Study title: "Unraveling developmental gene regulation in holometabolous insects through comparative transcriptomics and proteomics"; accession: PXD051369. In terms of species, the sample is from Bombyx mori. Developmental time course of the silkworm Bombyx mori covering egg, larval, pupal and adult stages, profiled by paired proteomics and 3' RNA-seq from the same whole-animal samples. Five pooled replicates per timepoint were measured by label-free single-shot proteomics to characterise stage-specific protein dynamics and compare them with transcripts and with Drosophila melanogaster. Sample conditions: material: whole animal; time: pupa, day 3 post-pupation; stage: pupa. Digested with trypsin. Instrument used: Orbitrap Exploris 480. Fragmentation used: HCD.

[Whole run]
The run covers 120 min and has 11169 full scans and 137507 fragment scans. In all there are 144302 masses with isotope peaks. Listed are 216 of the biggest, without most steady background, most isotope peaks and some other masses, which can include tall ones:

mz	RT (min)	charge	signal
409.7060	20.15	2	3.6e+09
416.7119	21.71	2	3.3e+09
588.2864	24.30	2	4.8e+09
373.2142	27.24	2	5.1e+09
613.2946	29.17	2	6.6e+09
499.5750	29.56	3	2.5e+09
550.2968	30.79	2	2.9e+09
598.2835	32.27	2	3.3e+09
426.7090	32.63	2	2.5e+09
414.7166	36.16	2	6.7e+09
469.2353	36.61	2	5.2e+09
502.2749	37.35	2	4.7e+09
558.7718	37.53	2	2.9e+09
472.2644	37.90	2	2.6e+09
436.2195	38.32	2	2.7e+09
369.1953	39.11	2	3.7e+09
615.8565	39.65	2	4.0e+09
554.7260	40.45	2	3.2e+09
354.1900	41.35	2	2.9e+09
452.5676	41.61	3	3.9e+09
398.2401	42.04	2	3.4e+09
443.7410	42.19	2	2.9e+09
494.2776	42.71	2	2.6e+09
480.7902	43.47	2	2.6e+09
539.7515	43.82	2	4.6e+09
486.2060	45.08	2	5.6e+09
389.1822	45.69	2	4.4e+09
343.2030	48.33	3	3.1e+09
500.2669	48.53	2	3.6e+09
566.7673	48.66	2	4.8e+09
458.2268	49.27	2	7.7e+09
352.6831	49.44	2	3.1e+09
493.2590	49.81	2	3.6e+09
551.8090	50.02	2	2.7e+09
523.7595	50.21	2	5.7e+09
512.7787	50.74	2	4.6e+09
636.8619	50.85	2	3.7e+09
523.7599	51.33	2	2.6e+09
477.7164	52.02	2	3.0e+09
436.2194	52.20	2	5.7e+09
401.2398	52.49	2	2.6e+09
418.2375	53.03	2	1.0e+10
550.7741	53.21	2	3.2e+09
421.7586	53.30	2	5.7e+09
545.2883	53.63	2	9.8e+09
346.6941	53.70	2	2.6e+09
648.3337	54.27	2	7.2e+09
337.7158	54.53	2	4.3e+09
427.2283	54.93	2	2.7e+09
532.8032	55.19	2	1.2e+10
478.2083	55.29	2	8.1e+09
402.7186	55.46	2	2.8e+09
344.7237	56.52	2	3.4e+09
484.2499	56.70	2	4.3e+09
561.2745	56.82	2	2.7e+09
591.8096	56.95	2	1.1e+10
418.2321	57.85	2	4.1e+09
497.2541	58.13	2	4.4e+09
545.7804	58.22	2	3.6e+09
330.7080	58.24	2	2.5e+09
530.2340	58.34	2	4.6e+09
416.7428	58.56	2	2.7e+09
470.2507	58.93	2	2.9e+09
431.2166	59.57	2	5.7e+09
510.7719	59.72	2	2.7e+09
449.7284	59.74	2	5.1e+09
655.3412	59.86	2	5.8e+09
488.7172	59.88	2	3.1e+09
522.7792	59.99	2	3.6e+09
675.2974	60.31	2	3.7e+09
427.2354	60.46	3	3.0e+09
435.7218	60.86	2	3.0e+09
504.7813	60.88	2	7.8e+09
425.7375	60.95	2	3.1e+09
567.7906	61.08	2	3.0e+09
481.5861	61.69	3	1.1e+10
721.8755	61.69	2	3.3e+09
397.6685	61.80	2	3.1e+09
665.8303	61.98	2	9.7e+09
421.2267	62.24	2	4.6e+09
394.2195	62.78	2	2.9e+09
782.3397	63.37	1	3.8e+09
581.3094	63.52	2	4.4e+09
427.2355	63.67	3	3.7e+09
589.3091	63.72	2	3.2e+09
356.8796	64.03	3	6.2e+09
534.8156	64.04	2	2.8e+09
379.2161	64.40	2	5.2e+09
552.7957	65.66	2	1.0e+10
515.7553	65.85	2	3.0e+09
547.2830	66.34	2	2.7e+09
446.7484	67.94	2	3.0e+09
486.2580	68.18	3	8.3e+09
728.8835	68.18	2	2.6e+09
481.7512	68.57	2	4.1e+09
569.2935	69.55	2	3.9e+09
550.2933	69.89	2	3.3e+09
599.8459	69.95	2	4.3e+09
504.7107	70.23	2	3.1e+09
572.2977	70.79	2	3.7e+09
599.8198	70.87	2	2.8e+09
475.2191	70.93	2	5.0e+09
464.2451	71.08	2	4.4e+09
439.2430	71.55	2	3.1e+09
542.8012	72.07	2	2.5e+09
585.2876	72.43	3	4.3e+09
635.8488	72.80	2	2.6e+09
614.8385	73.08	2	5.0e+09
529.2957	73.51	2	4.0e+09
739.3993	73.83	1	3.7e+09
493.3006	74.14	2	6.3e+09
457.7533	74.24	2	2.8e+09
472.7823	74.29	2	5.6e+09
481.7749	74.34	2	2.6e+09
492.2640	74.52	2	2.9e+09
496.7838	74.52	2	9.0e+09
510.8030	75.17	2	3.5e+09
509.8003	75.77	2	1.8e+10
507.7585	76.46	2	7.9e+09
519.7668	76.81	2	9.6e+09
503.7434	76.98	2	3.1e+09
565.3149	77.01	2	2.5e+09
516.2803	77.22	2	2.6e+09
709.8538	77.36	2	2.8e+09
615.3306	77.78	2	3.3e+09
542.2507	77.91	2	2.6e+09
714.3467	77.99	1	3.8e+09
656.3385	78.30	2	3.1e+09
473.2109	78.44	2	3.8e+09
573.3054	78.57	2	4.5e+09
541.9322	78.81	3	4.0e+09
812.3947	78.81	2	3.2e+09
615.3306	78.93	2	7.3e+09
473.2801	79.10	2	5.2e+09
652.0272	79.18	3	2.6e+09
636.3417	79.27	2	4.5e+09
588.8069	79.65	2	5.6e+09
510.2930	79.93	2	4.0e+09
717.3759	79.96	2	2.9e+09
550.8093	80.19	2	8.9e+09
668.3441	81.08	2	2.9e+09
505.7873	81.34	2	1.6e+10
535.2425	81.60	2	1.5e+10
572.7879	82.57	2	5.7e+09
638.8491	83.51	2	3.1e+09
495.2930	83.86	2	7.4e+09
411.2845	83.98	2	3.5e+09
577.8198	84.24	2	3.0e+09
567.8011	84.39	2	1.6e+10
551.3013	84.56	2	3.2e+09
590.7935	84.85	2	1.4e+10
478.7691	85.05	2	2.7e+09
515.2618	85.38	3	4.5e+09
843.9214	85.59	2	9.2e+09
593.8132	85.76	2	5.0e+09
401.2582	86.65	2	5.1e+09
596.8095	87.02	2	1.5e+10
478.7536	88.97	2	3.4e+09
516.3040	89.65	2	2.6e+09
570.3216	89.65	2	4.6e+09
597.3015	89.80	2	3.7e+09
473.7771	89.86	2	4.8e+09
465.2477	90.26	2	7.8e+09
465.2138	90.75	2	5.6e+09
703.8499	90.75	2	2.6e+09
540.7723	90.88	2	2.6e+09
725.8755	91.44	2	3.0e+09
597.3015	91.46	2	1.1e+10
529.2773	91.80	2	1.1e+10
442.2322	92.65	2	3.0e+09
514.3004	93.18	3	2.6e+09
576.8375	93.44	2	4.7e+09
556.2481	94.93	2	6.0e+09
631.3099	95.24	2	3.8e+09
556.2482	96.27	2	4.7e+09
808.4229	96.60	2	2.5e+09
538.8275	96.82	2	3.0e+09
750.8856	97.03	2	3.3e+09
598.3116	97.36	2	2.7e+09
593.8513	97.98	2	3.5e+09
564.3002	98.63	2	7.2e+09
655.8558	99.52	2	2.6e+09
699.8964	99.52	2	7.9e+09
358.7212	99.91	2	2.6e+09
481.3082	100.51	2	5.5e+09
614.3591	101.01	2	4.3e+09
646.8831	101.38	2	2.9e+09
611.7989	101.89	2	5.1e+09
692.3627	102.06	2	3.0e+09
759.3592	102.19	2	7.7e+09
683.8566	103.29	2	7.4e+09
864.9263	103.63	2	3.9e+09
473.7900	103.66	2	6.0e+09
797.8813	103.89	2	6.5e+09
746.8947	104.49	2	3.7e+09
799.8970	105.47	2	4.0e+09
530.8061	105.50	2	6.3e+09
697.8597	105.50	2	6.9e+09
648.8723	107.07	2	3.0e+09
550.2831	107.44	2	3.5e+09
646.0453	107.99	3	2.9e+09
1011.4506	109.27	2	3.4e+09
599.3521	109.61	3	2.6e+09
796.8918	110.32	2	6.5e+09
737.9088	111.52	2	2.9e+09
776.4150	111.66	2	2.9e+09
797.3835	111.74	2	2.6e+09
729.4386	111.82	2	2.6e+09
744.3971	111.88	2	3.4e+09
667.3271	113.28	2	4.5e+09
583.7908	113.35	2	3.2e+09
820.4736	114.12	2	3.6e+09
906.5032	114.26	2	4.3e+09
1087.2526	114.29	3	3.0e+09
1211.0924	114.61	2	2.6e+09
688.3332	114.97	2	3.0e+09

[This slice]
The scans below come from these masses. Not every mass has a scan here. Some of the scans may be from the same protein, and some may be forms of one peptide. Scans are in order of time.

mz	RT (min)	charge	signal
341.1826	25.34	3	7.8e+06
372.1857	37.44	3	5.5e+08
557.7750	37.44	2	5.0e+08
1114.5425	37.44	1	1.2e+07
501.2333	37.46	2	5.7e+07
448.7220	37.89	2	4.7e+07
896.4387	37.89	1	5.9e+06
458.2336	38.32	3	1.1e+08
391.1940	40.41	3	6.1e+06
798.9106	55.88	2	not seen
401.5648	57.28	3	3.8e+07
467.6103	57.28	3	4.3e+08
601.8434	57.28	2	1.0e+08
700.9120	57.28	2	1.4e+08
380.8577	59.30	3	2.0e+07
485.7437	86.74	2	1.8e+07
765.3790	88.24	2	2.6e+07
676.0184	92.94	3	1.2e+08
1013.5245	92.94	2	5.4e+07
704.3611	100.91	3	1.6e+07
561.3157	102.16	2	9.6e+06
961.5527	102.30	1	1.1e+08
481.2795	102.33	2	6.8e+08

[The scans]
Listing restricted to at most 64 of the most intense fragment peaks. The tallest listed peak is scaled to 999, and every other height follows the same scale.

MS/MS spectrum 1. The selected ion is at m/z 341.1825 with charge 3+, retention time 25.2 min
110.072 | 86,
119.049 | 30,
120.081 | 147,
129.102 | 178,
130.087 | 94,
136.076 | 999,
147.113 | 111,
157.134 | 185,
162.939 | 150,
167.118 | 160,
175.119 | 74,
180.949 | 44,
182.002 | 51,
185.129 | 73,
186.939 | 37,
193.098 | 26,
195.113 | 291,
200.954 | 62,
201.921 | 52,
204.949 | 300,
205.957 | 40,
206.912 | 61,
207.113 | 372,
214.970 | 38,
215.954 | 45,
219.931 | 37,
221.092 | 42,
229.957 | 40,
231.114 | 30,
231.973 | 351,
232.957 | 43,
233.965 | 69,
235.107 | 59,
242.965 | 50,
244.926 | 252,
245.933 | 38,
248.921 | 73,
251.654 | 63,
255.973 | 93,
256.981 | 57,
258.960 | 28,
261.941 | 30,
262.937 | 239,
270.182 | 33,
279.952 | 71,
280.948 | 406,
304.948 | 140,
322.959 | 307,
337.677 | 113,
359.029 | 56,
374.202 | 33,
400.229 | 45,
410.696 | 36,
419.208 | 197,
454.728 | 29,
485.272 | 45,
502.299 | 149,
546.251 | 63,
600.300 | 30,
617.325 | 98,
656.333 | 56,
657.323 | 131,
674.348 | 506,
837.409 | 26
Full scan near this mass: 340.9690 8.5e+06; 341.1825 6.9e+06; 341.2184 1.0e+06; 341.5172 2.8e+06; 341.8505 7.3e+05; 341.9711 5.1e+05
Annotated peaks:
136.08,Imm-Y
157.13,a2+
167.12,b2-H2O+
175.12,y1+
185.13,b2+
337.68,y5++
410.70,y6-NH3++
419.21,y6++
454.73,y7++
656.33,y5-H2O+
657.32,y5-NH3+
674.35,y5+
837.41,y6+
Likeliest peptide: IAYEIQER (favoured)
From: GRIP domain-containing protein (101740722, A0A8R1WID6), if the peptide is right

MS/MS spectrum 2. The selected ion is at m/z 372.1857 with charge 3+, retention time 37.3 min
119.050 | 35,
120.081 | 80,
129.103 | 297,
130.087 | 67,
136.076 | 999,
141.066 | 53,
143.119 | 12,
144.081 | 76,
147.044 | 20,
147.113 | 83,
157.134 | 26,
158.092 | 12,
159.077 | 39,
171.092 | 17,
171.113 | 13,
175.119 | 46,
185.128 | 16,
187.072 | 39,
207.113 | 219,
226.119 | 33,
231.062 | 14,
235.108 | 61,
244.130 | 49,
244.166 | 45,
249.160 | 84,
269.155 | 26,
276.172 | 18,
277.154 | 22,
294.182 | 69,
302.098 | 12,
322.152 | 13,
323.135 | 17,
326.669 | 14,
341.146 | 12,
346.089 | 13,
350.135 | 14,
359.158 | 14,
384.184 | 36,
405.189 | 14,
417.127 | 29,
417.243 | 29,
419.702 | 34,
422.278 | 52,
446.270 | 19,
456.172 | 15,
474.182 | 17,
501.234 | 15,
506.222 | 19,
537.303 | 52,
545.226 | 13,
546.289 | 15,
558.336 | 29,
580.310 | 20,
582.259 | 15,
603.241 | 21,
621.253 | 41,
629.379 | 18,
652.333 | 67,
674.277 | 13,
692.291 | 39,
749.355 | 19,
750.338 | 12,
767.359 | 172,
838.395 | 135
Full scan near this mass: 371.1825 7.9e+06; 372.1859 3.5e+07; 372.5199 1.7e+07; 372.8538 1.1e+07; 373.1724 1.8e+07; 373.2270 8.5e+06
Annotated peaks:
120.08,Imm-F
129.10,y1-H2O+
130.09,y1-NH3+
136.08,Imm-Y
147.11,y1+
159.08,int AD-CO
187.07,int AD
207.11,int YA-CO
231.06,int DD
235.11,int YA
244.13,int DK
249.16,a2+
269.16,y4++
276.17,y2-H2O+
277.15,b2+
294.18,y2+
302.10,int ADD
326.67,y5++
346.09,int DDD
350.14,int YAD
359.16,int DDK
384.18,y6++
417.13,int ADDD
419.70,y7++
422.28,y3+
474.18,int DDDK
501.23,y8++
506.22,int DDKF
537.30,y4+
652.33,y5+
749.36,y6-H2O+
750.34,y6-NH3+
767.36,y6+
838.40,y7+
Likeliest peptide: IYADDDKFK (secure)
From: SHSP domain-containing protein (A0A8R2LV58)

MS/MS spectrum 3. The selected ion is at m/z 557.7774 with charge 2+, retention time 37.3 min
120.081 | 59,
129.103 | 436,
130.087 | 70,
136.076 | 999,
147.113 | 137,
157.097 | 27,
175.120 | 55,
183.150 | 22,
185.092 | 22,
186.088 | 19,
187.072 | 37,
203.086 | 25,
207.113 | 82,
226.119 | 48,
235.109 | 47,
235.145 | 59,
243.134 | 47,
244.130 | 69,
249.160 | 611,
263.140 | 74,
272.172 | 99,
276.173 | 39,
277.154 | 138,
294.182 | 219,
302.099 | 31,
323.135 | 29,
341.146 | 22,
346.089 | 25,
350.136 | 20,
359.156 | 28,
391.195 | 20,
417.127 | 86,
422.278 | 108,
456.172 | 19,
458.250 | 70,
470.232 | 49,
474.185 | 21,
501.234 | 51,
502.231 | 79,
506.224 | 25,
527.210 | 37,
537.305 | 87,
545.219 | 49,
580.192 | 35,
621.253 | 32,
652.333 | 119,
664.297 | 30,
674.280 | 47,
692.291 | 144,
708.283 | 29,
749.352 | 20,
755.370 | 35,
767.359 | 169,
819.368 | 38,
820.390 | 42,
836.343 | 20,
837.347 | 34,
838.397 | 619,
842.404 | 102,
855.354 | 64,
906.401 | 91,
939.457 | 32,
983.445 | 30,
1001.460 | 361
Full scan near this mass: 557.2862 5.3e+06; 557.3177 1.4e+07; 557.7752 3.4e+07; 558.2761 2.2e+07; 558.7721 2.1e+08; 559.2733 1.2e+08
Same neutral mass as scan 2, at another charge and at about the same time. Recurring here: that scan's y1+, y2+, y3+, y4+, y5+, y6+, y7+ and y8++.
Annotated peaks:
120.08,Imm-F
129.10,y1-H2O+
130.09,y1-NH3+
136.08,Imm-Y
147.11,y1+
187.07,int AD
207.11,int YA-CO
235.11,int YA
244.13,int DK
249.16,a2+
276.17,y2-H2O+
277.15,b2+
294.18,y2+
302.10,int ADD
346.09,int DDD
350.14,int YAD
359.16,int DDK
417.13,int ADDD
422.28,y3+
474.19,int DDDK
501.23,y8++
506.22,int DDKF
537.31,y4+
652.33,y5+
749.35,y6-H2O+
767.36,y6+
820.39,y7-H2O+
838.40,y7+
983.45,y8-H2O+
1001.46,y8+
Likeliest peptide: IYADDDKFK (secure)
From: SHSP domain-containing protein (A0A8R2LV58)

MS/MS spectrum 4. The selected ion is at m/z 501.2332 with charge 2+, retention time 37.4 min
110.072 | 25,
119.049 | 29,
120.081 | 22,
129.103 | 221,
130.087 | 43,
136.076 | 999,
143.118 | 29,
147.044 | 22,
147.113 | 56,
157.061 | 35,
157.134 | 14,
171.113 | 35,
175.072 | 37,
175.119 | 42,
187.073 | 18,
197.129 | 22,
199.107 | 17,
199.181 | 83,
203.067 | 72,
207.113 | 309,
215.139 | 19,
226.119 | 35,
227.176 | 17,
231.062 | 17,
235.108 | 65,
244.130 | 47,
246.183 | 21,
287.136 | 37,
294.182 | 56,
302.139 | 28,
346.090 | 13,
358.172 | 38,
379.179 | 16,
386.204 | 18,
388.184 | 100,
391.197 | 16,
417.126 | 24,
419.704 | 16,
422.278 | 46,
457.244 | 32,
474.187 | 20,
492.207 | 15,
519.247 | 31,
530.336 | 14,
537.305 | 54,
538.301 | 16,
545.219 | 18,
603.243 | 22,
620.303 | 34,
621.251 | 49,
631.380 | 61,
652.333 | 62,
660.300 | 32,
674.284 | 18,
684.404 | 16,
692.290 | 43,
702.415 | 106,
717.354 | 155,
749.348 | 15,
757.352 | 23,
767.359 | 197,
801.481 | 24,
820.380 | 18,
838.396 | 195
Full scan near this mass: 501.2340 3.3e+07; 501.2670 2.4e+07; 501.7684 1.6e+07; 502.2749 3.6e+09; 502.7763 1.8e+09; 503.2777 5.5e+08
Against scan 2, this peptide measures about 113.08 Da lighter. The two peak together, so the shorter may have broken off the longer in the ion source. The peaks in common include that scan's y1+, y2+, y3+, y4+, y5+, y6+, y7+ and y7++.
Annotated peaks:
120.08,Imm-F
129.10,y1-H2O+
130.09,y1-NH3+
136.08,Imm-Y
147.11,y1+
187.07,int AD
203.07,int DD-CO
207.11,a2+
231.06,int DD
235.11,b2+
244.13,int DK
294.18,y2+
346.09,int DDD
391.20,int DKF
417.13,int ADDD
419.70,y7++
422.28,y3+
474.19,int DDDK
537.31,y4+
652.33,y5+
749.35,y6-H2O+
767.36,y6+
820.38,y7-H2O+
838.40,y7+
Likeliest peptide: YADDDKFK (secure)
From: SHSP domain-containing protein (A0A8R2LV58)

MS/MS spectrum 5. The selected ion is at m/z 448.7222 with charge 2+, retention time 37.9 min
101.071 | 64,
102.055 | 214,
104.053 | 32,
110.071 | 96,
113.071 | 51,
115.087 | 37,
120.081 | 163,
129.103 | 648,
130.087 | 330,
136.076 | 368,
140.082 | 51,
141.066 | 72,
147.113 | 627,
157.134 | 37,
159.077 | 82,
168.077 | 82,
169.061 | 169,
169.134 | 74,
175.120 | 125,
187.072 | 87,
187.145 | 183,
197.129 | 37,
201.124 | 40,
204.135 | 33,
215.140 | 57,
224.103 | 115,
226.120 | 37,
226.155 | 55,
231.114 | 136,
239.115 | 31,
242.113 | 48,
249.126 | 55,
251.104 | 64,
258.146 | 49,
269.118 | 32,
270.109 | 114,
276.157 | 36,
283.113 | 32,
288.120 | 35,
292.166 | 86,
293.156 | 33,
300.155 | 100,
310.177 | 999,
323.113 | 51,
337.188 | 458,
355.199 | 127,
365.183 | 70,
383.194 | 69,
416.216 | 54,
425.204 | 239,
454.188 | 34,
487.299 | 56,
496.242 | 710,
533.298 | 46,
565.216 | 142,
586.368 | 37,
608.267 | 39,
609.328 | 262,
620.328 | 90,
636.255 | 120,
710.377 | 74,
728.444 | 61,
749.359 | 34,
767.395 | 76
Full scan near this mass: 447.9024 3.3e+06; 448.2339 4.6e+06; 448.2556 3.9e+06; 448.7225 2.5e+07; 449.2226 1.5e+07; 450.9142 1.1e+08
Annotated peaks:
102.06,a1+
129.10,y1-H2O+
130.09,y1-NH3+
136.08,Imm-Y
147.11,y1+
159.08,a2+
169.06,b2-H2O+
187.07,b2+
187.15,int TL-CO
197.13,int TL-H2O
215.14,int TL
270.11,b3-H2O+
288.12,b3+
292.17,y2-H2O+
300.16,int LAD
310.18,y2+
383.19,b4-H2O+
425.20,y3+
496.24,y4+
609.33,y5+
710.38,y6+
767.40,y7+
Likeliest peptide: EGTLADYK (secure)
From: Ecdysteroid-regulated 16 kDa protein (100101154, Q2F605)

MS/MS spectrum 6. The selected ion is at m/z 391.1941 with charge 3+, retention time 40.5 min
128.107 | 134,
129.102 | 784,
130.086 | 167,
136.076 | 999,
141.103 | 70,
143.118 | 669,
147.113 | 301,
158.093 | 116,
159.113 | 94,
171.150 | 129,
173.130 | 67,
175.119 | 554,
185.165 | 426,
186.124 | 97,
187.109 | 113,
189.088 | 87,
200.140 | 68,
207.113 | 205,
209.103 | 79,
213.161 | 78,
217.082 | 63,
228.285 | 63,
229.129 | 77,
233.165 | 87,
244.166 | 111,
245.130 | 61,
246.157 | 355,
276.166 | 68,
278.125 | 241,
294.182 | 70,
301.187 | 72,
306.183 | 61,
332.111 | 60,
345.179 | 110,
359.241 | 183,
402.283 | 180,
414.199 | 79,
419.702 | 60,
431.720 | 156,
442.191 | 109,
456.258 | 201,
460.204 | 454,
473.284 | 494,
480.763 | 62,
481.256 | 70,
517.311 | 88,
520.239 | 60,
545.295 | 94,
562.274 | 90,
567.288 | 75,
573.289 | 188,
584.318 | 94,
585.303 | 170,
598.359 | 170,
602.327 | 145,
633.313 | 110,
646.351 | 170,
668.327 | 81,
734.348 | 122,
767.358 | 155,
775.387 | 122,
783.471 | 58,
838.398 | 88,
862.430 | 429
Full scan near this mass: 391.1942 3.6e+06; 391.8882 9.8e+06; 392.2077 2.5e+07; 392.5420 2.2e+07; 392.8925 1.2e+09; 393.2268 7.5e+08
Compared with scan 3, the neutral mass is about 57.02 Da heavier. The peaks in common include that scan's y1+, y2+, y6+ and y7+.
Annotated peaks:
129.10,y1-H2O+
130.09,y1-NH3+
136.08,Imm-Y
143.12,a1+
147.11,y1+
294.18,y2+
306.18,a2+
419.70,y7++
520.24,b4+
767.36,y6+
838.40,y7+
Likeliest peptide: (+57.02)-IYADDDKFK (favoured)
From: SHSP domain-containing protein (A0A8R2LV58), if the peptide is right

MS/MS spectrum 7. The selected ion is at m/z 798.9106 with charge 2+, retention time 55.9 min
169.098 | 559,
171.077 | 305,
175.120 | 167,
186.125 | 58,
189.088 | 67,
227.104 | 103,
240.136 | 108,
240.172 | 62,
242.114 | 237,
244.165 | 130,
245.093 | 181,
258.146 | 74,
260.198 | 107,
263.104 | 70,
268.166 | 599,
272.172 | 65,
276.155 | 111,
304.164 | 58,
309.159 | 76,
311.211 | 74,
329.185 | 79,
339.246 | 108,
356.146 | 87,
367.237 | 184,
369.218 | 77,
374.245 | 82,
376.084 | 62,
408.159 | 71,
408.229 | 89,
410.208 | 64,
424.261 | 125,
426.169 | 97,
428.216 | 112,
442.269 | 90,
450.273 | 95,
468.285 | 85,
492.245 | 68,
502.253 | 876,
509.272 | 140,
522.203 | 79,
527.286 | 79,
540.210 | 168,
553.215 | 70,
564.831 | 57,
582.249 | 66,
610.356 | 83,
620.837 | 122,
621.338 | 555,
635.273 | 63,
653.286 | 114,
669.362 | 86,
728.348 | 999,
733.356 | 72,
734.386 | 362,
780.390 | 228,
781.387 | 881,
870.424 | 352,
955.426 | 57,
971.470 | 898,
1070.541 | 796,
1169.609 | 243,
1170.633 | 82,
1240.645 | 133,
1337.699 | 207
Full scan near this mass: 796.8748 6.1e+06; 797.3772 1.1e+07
Annotated peaks:
169.10,int AP
171.08,b2-H2O+
189.09,b2+
227.10,int PE
240.14,int APA
242.11,b3-H2O+
258.15,y2-H2O+
268.17,int PAV
276.16,y2+
356.15,int EPE
367.24,int PAVV
410.21,b5-H2O+
428.22,b5+
468.29,int PAVVT
502.25,y4+
509.27,b6-H2O+
527.29,b6+
728.35,y6+
870.42,y8+
971.47,y9+
1070.54,y10+
1169.61,y11+
1240.65,y12+
1337.70,y13+
Likeliest peptide: TSAPAVVTAAPEPEEK (secure)
From: SHSP domain-containing protein (A0A8R2LV58)

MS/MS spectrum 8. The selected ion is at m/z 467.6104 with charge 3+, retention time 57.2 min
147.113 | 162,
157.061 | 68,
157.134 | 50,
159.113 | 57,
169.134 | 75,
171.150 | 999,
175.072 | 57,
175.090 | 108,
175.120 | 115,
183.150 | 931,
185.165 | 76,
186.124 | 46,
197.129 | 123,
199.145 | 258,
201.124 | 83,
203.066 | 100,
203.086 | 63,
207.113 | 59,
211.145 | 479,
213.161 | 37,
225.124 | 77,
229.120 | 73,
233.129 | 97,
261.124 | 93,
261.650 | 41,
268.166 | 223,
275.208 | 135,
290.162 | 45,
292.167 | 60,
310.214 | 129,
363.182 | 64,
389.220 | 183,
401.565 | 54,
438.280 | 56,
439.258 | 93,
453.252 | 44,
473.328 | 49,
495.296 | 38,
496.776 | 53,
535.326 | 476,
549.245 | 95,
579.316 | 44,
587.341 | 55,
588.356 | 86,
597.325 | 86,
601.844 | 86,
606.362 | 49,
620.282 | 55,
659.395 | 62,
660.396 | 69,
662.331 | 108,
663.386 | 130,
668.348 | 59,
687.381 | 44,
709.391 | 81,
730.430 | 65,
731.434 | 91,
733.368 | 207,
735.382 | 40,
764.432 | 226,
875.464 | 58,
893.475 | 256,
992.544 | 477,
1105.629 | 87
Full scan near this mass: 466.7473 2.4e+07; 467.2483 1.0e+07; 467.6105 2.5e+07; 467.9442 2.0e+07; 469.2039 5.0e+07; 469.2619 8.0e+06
Annotated peaks:
147.11,y1+
169.13,int VP-CO
171.15,a2+
183.15,int PI-CO
185.17,int IV-CO
197.13,int VP
199.15,b2+
201.12,int VE-CO
211.15,int PI
213.16,int IV
229.12,int VE
233.13,int PY-CO
261.12,int PY
268.17,y4++
275.21,y2+
292.17,int YK
310.21,int VPI
389.22,int PYK
401.57,y11+++
439.26,int PIVE
496.78,y9++
535.33,y4+
597.33,int PIVETG
601.84,y11++
606.36,y5+
663.39,y6+
764.43,y7+
875.46,y8-H2O+
893.48,y8+
992.54,y9+
1105.63,y10+
Likeliest peptide: VVPIVETGAPYKK (secure)
From: SHSP domain-containing protein (A0A8R2LV58)

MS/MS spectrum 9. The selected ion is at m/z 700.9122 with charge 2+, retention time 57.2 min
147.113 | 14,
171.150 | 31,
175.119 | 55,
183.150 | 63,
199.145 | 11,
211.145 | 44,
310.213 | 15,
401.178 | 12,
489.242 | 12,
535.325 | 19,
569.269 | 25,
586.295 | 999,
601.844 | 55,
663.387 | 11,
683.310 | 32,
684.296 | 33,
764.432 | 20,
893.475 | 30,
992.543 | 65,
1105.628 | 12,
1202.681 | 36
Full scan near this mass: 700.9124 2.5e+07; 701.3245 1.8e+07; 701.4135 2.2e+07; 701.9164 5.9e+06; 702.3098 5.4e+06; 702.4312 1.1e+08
Same neutral mass as scan 8, in a different charge state and at about the same time. Recurring here: scan 8's y1+, y4+, y6+, y7+, y8+, y9+, y10+ and y11++.
Annotated peaks:
147.11,y1+
171.15,a2+
199.15,b2+
535.33,y4+
601.84,y11++
663.39,y6+
764.43,y7+
893.48,y8+
992.54,y9+
1105.63,y10+
1202.68,y11+
Likeliest peptide: VVPIVETGAPYKK (secure)
From: SHSP domain-containing protein (A0A8R2LV58)

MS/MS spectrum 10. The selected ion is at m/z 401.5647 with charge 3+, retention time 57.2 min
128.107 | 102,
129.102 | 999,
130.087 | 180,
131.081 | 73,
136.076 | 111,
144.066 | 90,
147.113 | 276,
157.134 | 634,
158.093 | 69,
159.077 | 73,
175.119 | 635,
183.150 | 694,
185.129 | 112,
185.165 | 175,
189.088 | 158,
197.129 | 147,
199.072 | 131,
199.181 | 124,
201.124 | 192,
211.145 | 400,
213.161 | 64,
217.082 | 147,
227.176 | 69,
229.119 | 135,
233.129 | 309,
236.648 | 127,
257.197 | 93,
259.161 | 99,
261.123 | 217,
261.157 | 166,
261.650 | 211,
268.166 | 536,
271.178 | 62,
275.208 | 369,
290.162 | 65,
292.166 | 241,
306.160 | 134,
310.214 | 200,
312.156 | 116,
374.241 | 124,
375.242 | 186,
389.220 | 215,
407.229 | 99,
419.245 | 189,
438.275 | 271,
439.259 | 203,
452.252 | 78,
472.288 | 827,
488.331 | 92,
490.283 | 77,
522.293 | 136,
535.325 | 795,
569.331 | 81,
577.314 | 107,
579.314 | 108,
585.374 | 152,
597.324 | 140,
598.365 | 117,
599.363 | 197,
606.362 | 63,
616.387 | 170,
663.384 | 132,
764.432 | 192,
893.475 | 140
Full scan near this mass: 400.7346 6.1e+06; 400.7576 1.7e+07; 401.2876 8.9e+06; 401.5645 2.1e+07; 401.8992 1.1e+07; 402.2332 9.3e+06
Against scan 8, the neutral mass is about 198.14 Da lighter. The two peak together, so the shorter may have broken off the longer in the ion source. Recurring here: scan 8's y1+, y2+, y4+, y4++, y5+, y6+, y7+ and y8+.
Annotated peaks:
129.10,y1-H2O+
130.09,y1-NH3+
136.08,Imm-Y
147.11,y1+
183.15,a2+
211.15,b2+
257.20,y2-H2O+
268.17,y4++
275.21,y2+
310.21,b3+
389.22,int PYK
438.28,y3+
439.26,b4+
522.29,b5-H2O+
535.33,y4+
569.33,a6+
579.31,b6-H2O+
597.32,b6+
606.36,y5+
663.38,y6+
764.43,y7+
893.48,y8+
Likeliest peptide: PIVETGAPYKK (secure)
From: SHSP domain-containing protein (A0A8R2LV58)

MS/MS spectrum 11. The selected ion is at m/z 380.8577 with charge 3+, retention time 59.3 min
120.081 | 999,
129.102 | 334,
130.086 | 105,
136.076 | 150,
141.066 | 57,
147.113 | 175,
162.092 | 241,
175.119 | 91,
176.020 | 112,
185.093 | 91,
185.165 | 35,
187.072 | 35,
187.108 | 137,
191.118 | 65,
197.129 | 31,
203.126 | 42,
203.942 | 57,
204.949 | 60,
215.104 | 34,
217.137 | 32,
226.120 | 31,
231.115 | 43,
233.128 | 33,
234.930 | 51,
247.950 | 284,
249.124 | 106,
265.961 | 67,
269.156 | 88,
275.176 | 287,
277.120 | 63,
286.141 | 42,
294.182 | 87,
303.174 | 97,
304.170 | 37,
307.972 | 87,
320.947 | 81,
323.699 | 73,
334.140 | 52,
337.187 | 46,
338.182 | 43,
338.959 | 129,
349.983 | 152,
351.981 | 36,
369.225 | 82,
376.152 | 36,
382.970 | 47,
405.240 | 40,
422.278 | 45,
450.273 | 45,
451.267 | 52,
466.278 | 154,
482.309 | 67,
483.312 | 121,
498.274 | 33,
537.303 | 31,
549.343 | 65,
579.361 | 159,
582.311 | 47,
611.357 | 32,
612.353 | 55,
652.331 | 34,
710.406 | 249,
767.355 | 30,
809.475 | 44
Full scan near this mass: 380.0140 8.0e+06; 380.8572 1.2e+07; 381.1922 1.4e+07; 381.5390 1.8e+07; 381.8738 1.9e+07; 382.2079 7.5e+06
Compared with scan 3, the neutral mass is about 26.01 Da heavier. Recurring here: scan 3's y1+, y2+, y3+, y4+, y5+ and y6+.
Annotated peaks:
120.08,Imm-F
129.10,y1-H2O+
130.09,y1-NH3+
136.08,Imm-Y
147.11,y1+
203.13,y3-NH3++
269.16,y4++
275.18,a2+
294.18,y2+
303.17,b2+
422.28,y3+
537.30,y4+
652.33,y5+
767.36,y6+
Likeliest peptide: (+26.02)-IYADDDKFK (favoured)
From: SHSP domain-containing protein (A0A8R2LV58), if the peptide is right

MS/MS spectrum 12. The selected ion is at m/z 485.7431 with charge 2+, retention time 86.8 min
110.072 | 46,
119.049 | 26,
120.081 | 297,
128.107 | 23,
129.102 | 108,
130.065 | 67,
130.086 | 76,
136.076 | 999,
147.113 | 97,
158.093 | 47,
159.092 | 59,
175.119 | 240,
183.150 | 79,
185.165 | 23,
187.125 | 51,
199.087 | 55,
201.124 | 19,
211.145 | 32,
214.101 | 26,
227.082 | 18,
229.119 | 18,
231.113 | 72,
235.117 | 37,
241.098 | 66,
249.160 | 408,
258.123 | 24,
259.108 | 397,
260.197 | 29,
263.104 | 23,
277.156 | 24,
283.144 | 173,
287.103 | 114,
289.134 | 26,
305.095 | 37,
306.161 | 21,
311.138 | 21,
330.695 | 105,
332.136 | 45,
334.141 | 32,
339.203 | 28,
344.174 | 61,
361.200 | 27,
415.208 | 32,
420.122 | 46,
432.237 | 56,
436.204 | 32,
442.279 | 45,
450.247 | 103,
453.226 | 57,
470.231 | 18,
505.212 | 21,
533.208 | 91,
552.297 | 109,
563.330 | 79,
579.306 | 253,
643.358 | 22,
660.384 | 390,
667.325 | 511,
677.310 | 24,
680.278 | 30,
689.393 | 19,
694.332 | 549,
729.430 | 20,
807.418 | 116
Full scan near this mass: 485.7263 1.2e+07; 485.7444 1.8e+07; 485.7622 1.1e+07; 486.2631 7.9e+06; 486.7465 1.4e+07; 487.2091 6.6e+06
Annotated peaks:
120.08,Imm-F
136.08,Imm-Y
158.09,y1-NH3+
159.09,Imm-W
175.12,y1+
201.12,int ID-CO
229.12,int ID
249.16,a2+
258.12,int AW
263.10,int DF
277.16,b2+
334.14,int DFA
344.17,y2-NH3+
361.20,y2+
415.21,y3-NH3+
432.24,y3+
579.31,y4+
677.31,y5-NH3+
694.33,y5+
807.42,y6+
Likeliest peptide: YIDFAWR (secure)
From: COMM domain-containing protein (A0A8R1WI40)

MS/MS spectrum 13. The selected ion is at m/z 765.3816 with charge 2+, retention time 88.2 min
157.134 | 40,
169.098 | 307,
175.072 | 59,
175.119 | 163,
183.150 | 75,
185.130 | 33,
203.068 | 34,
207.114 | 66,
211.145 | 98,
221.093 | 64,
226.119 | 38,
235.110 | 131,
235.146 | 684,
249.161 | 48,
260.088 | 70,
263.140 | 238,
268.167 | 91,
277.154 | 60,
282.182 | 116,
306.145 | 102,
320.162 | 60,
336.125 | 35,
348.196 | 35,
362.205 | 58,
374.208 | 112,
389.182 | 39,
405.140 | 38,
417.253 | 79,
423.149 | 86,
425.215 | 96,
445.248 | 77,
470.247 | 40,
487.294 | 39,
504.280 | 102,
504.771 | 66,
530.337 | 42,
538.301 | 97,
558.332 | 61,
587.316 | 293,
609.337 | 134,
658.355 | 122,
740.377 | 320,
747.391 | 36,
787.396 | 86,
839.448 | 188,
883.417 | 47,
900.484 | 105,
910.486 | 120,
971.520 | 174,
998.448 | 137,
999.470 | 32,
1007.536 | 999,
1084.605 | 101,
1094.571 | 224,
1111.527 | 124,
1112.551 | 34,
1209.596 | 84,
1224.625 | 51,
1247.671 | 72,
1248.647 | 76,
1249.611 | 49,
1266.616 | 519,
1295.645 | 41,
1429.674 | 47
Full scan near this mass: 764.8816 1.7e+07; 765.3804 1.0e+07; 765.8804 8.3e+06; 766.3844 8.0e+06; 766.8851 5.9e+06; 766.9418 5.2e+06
Annotated peaks:
175.12,y1+
207.11,a2+
235.11,b2+
306.15,b3+
538.30,y4+
883.42,y7+
998.45,y8+
1111.53,y9+
1224.63,y10+
1295.65,y11+
Likeliest peptide: YAALLDETDSYIR (probable)
From: GRIP domain-containing protein (101740722, A0A8R1WID6)
Probable second peptide in the scan: APLYLALEAPQSQK (2+, m/z 764.92): b2+ 169.10, b3+ 282.18, y3+ 362.21, b4+ 445.25, b5+ 558.33, y5+ 587.32, y6+ 658.36, y7+ 787.40, y8+ 900.48, y9+ 971.52, y10+ 1084.61, y11+ 1247.67

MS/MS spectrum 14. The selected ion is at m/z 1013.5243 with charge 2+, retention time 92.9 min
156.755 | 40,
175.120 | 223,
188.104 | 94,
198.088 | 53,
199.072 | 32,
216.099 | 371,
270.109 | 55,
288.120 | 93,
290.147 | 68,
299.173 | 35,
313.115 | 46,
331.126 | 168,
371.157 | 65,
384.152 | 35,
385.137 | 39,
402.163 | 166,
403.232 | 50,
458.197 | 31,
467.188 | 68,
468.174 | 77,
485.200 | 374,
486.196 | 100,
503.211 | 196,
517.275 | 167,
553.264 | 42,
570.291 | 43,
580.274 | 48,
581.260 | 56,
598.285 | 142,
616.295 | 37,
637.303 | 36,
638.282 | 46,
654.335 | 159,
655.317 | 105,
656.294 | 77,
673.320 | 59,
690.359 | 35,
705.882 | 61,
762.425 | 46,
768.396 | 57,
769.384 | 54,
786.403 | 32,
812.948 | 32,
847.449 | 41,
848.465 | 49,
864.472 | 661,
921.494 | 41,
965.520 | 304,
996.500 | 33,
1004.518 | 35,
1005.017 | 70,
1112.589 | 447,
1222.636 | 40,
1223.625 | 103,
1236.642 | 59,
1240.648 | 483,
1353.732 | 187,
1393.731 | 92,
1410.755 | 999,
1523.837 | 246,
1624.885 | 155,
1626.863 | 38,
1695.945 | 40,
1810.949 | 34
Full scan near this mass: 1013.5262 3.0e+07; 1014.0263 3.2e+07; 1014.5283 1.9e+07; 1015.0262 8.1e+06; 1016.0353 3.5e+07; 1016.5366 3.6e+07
Annotated peaks:
175.12,y1+
188.10,a2+
198.09,b2-H2O+
199.07,b2-NH3+
216.10,b2+
270.11,int TDA-H2O
288.12,int TDA
290.15,y2+
299.17,int GLQ
313.12,b3-H2O+
331.13,b3+
384.15,b4-H2O+
385.14,b4-NH3+
402.16,b4+
403.23,y3+
485.20,b5-H2O+
503.21,b5+
517.28,y4+
598.29,b6-H2O+
616.30,b6+
637.30,y5-NH3+
654.34,y5+
656.29,b7-NH3+
673.32,b7+
690.36,int PLHNID
705.88,y12++
762.43,y13++
768.40,b8-H2O+
786.40,b8+
812.95,y14++
847.45,y7-NH3+
848.47,y15++
864.47,y7+
965.52,y8+
1004.52,precursor-H2O++
1005.02,precursor-NH3++
1112.59,y9+
1222.64,y10-H2O+
1223.63,y10-NH3+
1240.65,y10+
1353.73,y11+
1393.73,y12-NH3+
1410.76,y12+
1523.84,y13+
1624.89,y14+
1810.95,y16+
Likeliest peptide: NTDATIGLQFTPLHNIDR (secure)
From: Ecdysteroid-regulated 16 kDa protein (100101154, Q2F605)

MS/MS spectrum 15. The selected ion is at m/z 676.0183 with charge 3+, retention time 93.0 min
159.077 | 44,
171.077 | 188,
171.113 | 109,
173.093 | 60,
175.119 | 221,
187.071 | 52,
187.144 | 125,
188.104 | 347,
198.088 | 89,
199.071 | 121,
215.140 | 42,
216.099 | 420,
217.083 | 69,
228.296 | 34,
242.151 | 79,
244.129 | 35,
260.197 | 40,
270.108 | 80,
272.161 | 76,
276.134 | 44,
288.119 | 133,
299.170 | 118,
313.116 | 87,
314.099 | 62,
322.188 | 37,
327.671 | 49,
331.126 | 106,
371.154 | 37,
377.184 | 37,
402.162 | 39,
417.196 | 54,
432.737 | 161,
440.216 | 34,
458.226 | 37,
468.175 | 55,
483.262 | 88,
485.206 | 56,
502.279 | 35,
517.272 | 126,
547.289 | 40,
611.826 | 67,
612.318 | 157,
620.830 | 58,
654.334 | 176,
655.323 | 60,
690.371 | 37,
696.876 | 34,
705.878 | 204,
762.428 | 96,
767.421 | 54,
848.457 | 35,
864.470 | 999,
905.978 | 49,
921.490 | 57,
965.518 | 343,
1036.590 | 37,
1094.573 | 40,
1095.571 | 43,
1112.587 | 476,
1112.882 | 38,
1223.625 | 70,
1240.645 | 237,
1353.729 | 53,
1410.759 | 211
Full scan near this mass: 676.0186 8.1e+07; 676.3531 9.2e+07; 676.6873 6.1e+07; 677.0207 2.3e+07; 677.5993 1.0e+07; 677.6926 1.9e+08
Same neutral mass as scan 14, in a different charge state and at about the same time. Shared peaks include scan 14's y8+, y9+, y10+, y11+, y12+, y12++, y13++ and y15++.
Annotated peaks:
159.08,int DA-CO
171.11,int IG
173.09,int AT
175.12,y1+
187.07,int DA
187.14,int TI-CO
188.10,a2+
198.09,b2-H2O+
199.07,b2-NH3+
215.14,int TI
216.10,b2+
217.08,int TD
242.15,int LQ
270.11,int TDA-H2O
272.16,int TIG
276.13,int QF
288.12,int TDA
299.17,int GLQ
313.12,b3-H2O+
314.10,b3-NH3+
327.67,y5++
331.13,b3+
377.18,int QFT
402.16,b4+
432.74,y7++
483.26,y8++
485.21,b5-H2O+
517.27,y4+
611.83,y10-H2O++
612.32,y10-NH3++
620.83,y10++
654.33,y5+
696.88,y12-H2O++
705.88,y12++
762.43,y13++
767.42,y6+
848.46,y15++
864.47,y7+
905.98,y16++
965.52,y8+
1094.57,y9-H2O+
1095.57,y9-NH3+
1112.59,y9+
1223.63,y10-NH3+
1240.65,y10+
1353.73,y11+
1410.76,y12+
Likeliest peptide: NTDATIGLQFTPLHNIDR (secure)
From: Ecdysteroid-regulated 16 kDa protein (100101154, Q2F605)

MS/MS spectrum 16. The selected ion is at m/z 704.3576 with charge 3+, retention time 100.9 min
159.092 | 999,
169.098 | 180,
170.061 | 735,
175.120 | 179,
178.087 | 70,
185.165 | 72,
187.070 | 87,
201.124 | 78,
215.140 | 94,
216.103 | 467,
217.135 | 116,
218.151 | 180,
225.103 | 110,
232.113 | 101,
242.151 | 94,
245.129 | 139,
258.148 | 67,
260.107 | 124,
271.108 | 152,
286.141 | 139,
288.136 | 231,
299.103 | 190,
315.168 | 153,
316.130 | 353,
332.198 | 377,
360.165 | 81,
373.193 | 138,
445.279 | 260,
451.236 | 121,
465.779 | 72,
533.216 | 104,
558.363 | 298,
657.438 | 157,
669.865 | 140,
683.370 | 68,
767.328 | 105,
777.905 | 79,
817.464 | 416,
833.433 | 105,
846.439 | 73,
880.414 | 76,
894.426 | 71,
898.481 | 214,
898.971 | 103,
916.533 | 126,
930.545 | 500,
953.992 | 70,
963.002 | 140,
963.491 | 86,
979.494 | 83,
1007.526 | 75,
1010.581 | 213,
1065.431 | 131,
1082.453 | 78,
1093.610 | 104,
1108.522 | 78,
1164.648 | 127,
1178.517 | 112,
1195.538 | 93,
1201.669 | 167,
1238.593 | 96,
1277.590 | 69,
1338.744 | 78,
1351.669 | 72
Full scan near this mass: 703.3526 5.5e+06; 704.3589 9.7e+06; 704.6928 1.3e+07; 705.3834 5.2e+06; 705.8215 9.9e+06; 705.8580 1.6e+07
Annotated peaks:
159.09,Imm-W
201.12,y2-NH3+
218.15,y2+
232.11,int VC(+57.02)-CO
242.15,int LQ
260.11,int VC(+57.02)
286.14,int GDL
288.14,a2+
315.17,y3-NH3+
316.13,b2+
332.20,y3+
373.19,int LVC(+57.02)
445.28,y4+
533.22,b9-NH3++
558.36,y5+
657.44,y6+
669.87,y12++
777.91,y14++
817.46,y7+
833.43,y15-NH3++
898.48,y16++
916.53,y8+
953.99,y17-H2O++
963.00,y17++
1065.43,b9-NH3+
1082.45,b9+
1178.52,b10-NH3+
1195.54,b10+
1201.67,y11+
1277.59,b11-NH3+
1338.74,y12+
Likeliest peptide: WELQSEHGDLVC(+57.02)VLINAK (secure)
From: Ecdysteroid-regulated 16 kDa protein (100101154, Q2F605)

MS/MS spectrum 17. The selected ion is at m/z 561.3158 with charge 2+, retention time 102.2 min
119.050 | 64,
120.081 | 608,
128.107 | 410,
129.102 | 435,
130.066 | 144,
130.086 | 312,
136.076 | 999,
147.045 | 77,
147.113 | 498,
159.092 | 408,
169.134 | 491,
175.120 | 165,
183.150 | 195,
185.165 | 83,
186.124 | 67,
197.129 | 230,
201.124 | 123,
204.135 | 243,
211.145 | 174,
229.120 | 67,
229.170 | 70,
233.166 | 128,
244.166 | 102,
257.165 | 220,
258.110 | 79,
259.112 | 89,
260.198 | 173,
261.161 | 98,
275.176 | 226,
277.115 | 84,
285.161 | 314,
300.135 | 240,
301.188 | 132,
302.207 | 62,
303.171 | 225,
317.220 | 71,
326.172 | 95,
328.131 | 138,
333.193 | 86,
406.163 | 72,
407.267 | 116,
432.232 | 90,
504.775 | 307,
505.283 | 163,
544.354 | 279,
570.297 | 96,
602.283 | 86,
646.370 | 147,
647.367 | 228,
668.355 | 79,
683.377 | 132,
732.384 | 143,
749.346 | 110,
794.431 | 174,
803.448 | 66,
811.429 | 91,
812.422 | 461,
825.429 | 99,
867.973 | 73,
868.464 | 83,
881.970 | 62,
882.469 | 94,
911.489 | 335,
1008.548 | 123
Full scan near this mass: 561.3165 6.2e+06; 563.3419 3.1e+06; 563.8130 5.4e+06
Annotated peaks:
120.08,Imm-F
129.10,y1-H2O+
130.09,y1-NH3+
147.11,y1+
183.15,a2+
211.15,b2+
260.20,y2+
326.17,int PVE
406.16,int EFE
407.27,y3+
504.78,y8++
602.28,int PVEFE
683.38,y5+
812.42,y6+
911.49,y7+
1008.55,y8+
Likeliest peptide: LPVEFEFIK (secure)
From: phosphoinositide 5-phosphatase (A0A8R2LUC9)

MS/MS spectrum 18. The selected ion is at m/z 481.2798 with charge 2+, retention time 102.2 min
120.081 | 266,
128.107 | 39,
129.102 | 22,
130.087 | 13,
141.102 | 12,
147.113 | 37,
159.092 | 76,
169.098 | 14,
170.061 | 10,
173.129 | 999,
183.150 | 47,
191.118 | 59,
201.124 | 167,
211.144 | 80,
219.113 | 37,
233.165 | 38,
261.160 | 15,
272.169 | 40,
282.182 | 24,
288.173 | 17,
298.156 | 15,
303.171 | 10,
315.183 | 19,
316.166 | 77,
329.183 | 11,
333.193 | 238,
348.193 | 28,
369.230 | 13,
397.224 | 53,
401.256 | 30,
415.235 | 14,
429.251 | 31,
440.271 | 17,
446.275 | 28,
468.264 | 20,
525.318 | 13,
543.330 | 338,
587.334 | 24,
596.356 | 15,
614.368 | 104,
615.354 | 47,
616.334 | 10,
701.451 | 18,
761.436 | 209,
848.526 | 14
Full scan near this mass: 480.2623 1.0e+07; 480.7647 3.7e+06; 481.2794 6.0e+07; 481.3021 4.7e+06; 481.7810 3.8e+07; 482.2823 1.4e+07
Annotated peaks:
120.08,Imm-F
129.10,y1-H2O+
130.09,y1-NH3+
141.10,int AP-CO
147.11,y1+
159.09,Imm-W
169.10,int AP
173.13,a2+
183.15,int PL-CO
191.12,int FA-CO
201.12,b2+
211.14,int PL
219.11,int FA
233.17,int LF-CO
261.16,int LF
272.17,y4++
282.18,int APL
315.18,y2-H2O+
316.17,y2-NH3+
333.19,y2+
348.19,b3+
397.22,int PLW
429.25,y3-NH3+
446.28,y3+
468.26,int APLW
525.32,y4-H2O+
543.33,y4+
614.37,y5+
761.44,y6+
Likeliest peptide: SLFAPLWK (secure)
From: SHSP domain-containing protein (A0A8R2LV58)

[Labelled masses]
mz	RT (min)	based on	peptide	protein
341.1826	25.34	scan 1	IAYEIQER (uncertain)	GRIP domain-containing protein (A0A8R1WID6), if the peptide is right
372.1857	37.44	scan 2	IYADDDKFK	SHSP domain-containing protein (A0A8R2LV58)
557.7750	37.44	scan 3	IYADDDKFK	SHSP domain-containing protein (A0A8R2LV58)
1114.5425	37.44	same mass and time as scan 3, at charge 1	IYADDDKFK	SHSP domain-containing protein (A0A8R2LV58)
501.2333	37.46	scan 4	YADDDKFK	SHSP domain-containing protein (A0A8R2LV58)
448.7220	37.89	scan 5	EGTLADYK	Ecdysteroid-regulated 16 kDa protein (Q2F605)
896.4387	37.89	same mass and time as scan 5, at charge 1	EGTLADYK	Ecdysteroid-regulated 16 kDa protein (Q2F605)
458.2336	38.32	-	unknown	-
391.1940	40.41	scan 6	(+57.02)-IYADDDKFK (uncertain)	SHSP domain-containing protein (A0A8R2LV58), if the peptide is right
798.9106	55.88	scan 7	TSAPAVVTAAPEPEEK	SHSP domain-containing protein (A0A8R2LV58)
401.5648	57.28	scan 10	PIVETGAPYKK	SHSP domain-containing protein (A0A8R2LV58)
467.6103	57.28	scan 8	VVPIVETGAPYKK	SHSP domain-containing protein (A0A8R2LV58)
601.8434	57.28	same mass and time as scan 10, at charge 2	PIVETGAPYKK	SHSP domain-containing protein (A0A8R2LV58)
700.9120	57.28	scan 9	VVPIVETGAPYKK	SHSP domain-containing protein (A0A8R2LV58)
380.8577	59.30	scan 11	(+26.02)-IYADDDKFK (uncertain)	SHSP domain-containing protein (A0A8R2LV58), if the peptide is right
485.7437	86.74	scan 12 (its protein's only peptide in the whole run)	YIDFAWR	COMM domain-containing protein (A0A8R1WI40) (rests on one peptide)
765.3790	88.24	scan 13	YAALLDETDSYIR	GRIP domain-containing protein (A0A8R1WID6)
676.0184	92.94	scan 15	NTDATIGLQFTPLHNIDR	Ecdysteroid-regulated 16 kDa protein (Q2F605)
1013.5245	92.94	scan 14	NTDATIGLQFTPLHNIDR	Ecdysteroid-regulated 16 kDa protein (Q2F605)
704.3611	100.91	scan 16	WELQSEHGDLVC(+57.02)VLINAK	Ecdysteroid-regulated 16 kDa protein (Q2F605)
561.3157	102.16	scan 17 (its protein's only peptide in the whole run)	LPVEFEFIK	phosphoinositide 5-phosphatase (A0A8R2LUC9) (rests on one peptide)
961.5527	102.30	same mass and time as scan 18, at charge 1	SLFAPLWK	SHSP domain-containing protein (A0A8R2LV58)
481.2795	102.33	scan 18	SLFAPLWK	SHSP domain-containing protein (A0A8R2LV58)

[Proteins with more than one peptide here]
- Scans 2, 3, 4, 7, 8, 9, 10 and 18: 6 peptides of SHSP domain-containing protein (A0A8R2LV58). These scans cover residues 52-59, 71-79, 165-177 and 199-214 of its 241 residues. Scans 6 and 11 may belong here too.
- Scans 5, 14, 15 and 16: 3 peptides of Ecdysteroid-regulated 16 kDa protein (100101154, Q2F605). These scans cover residues 49-66, 101-108 and 126-143 of its 145 residues.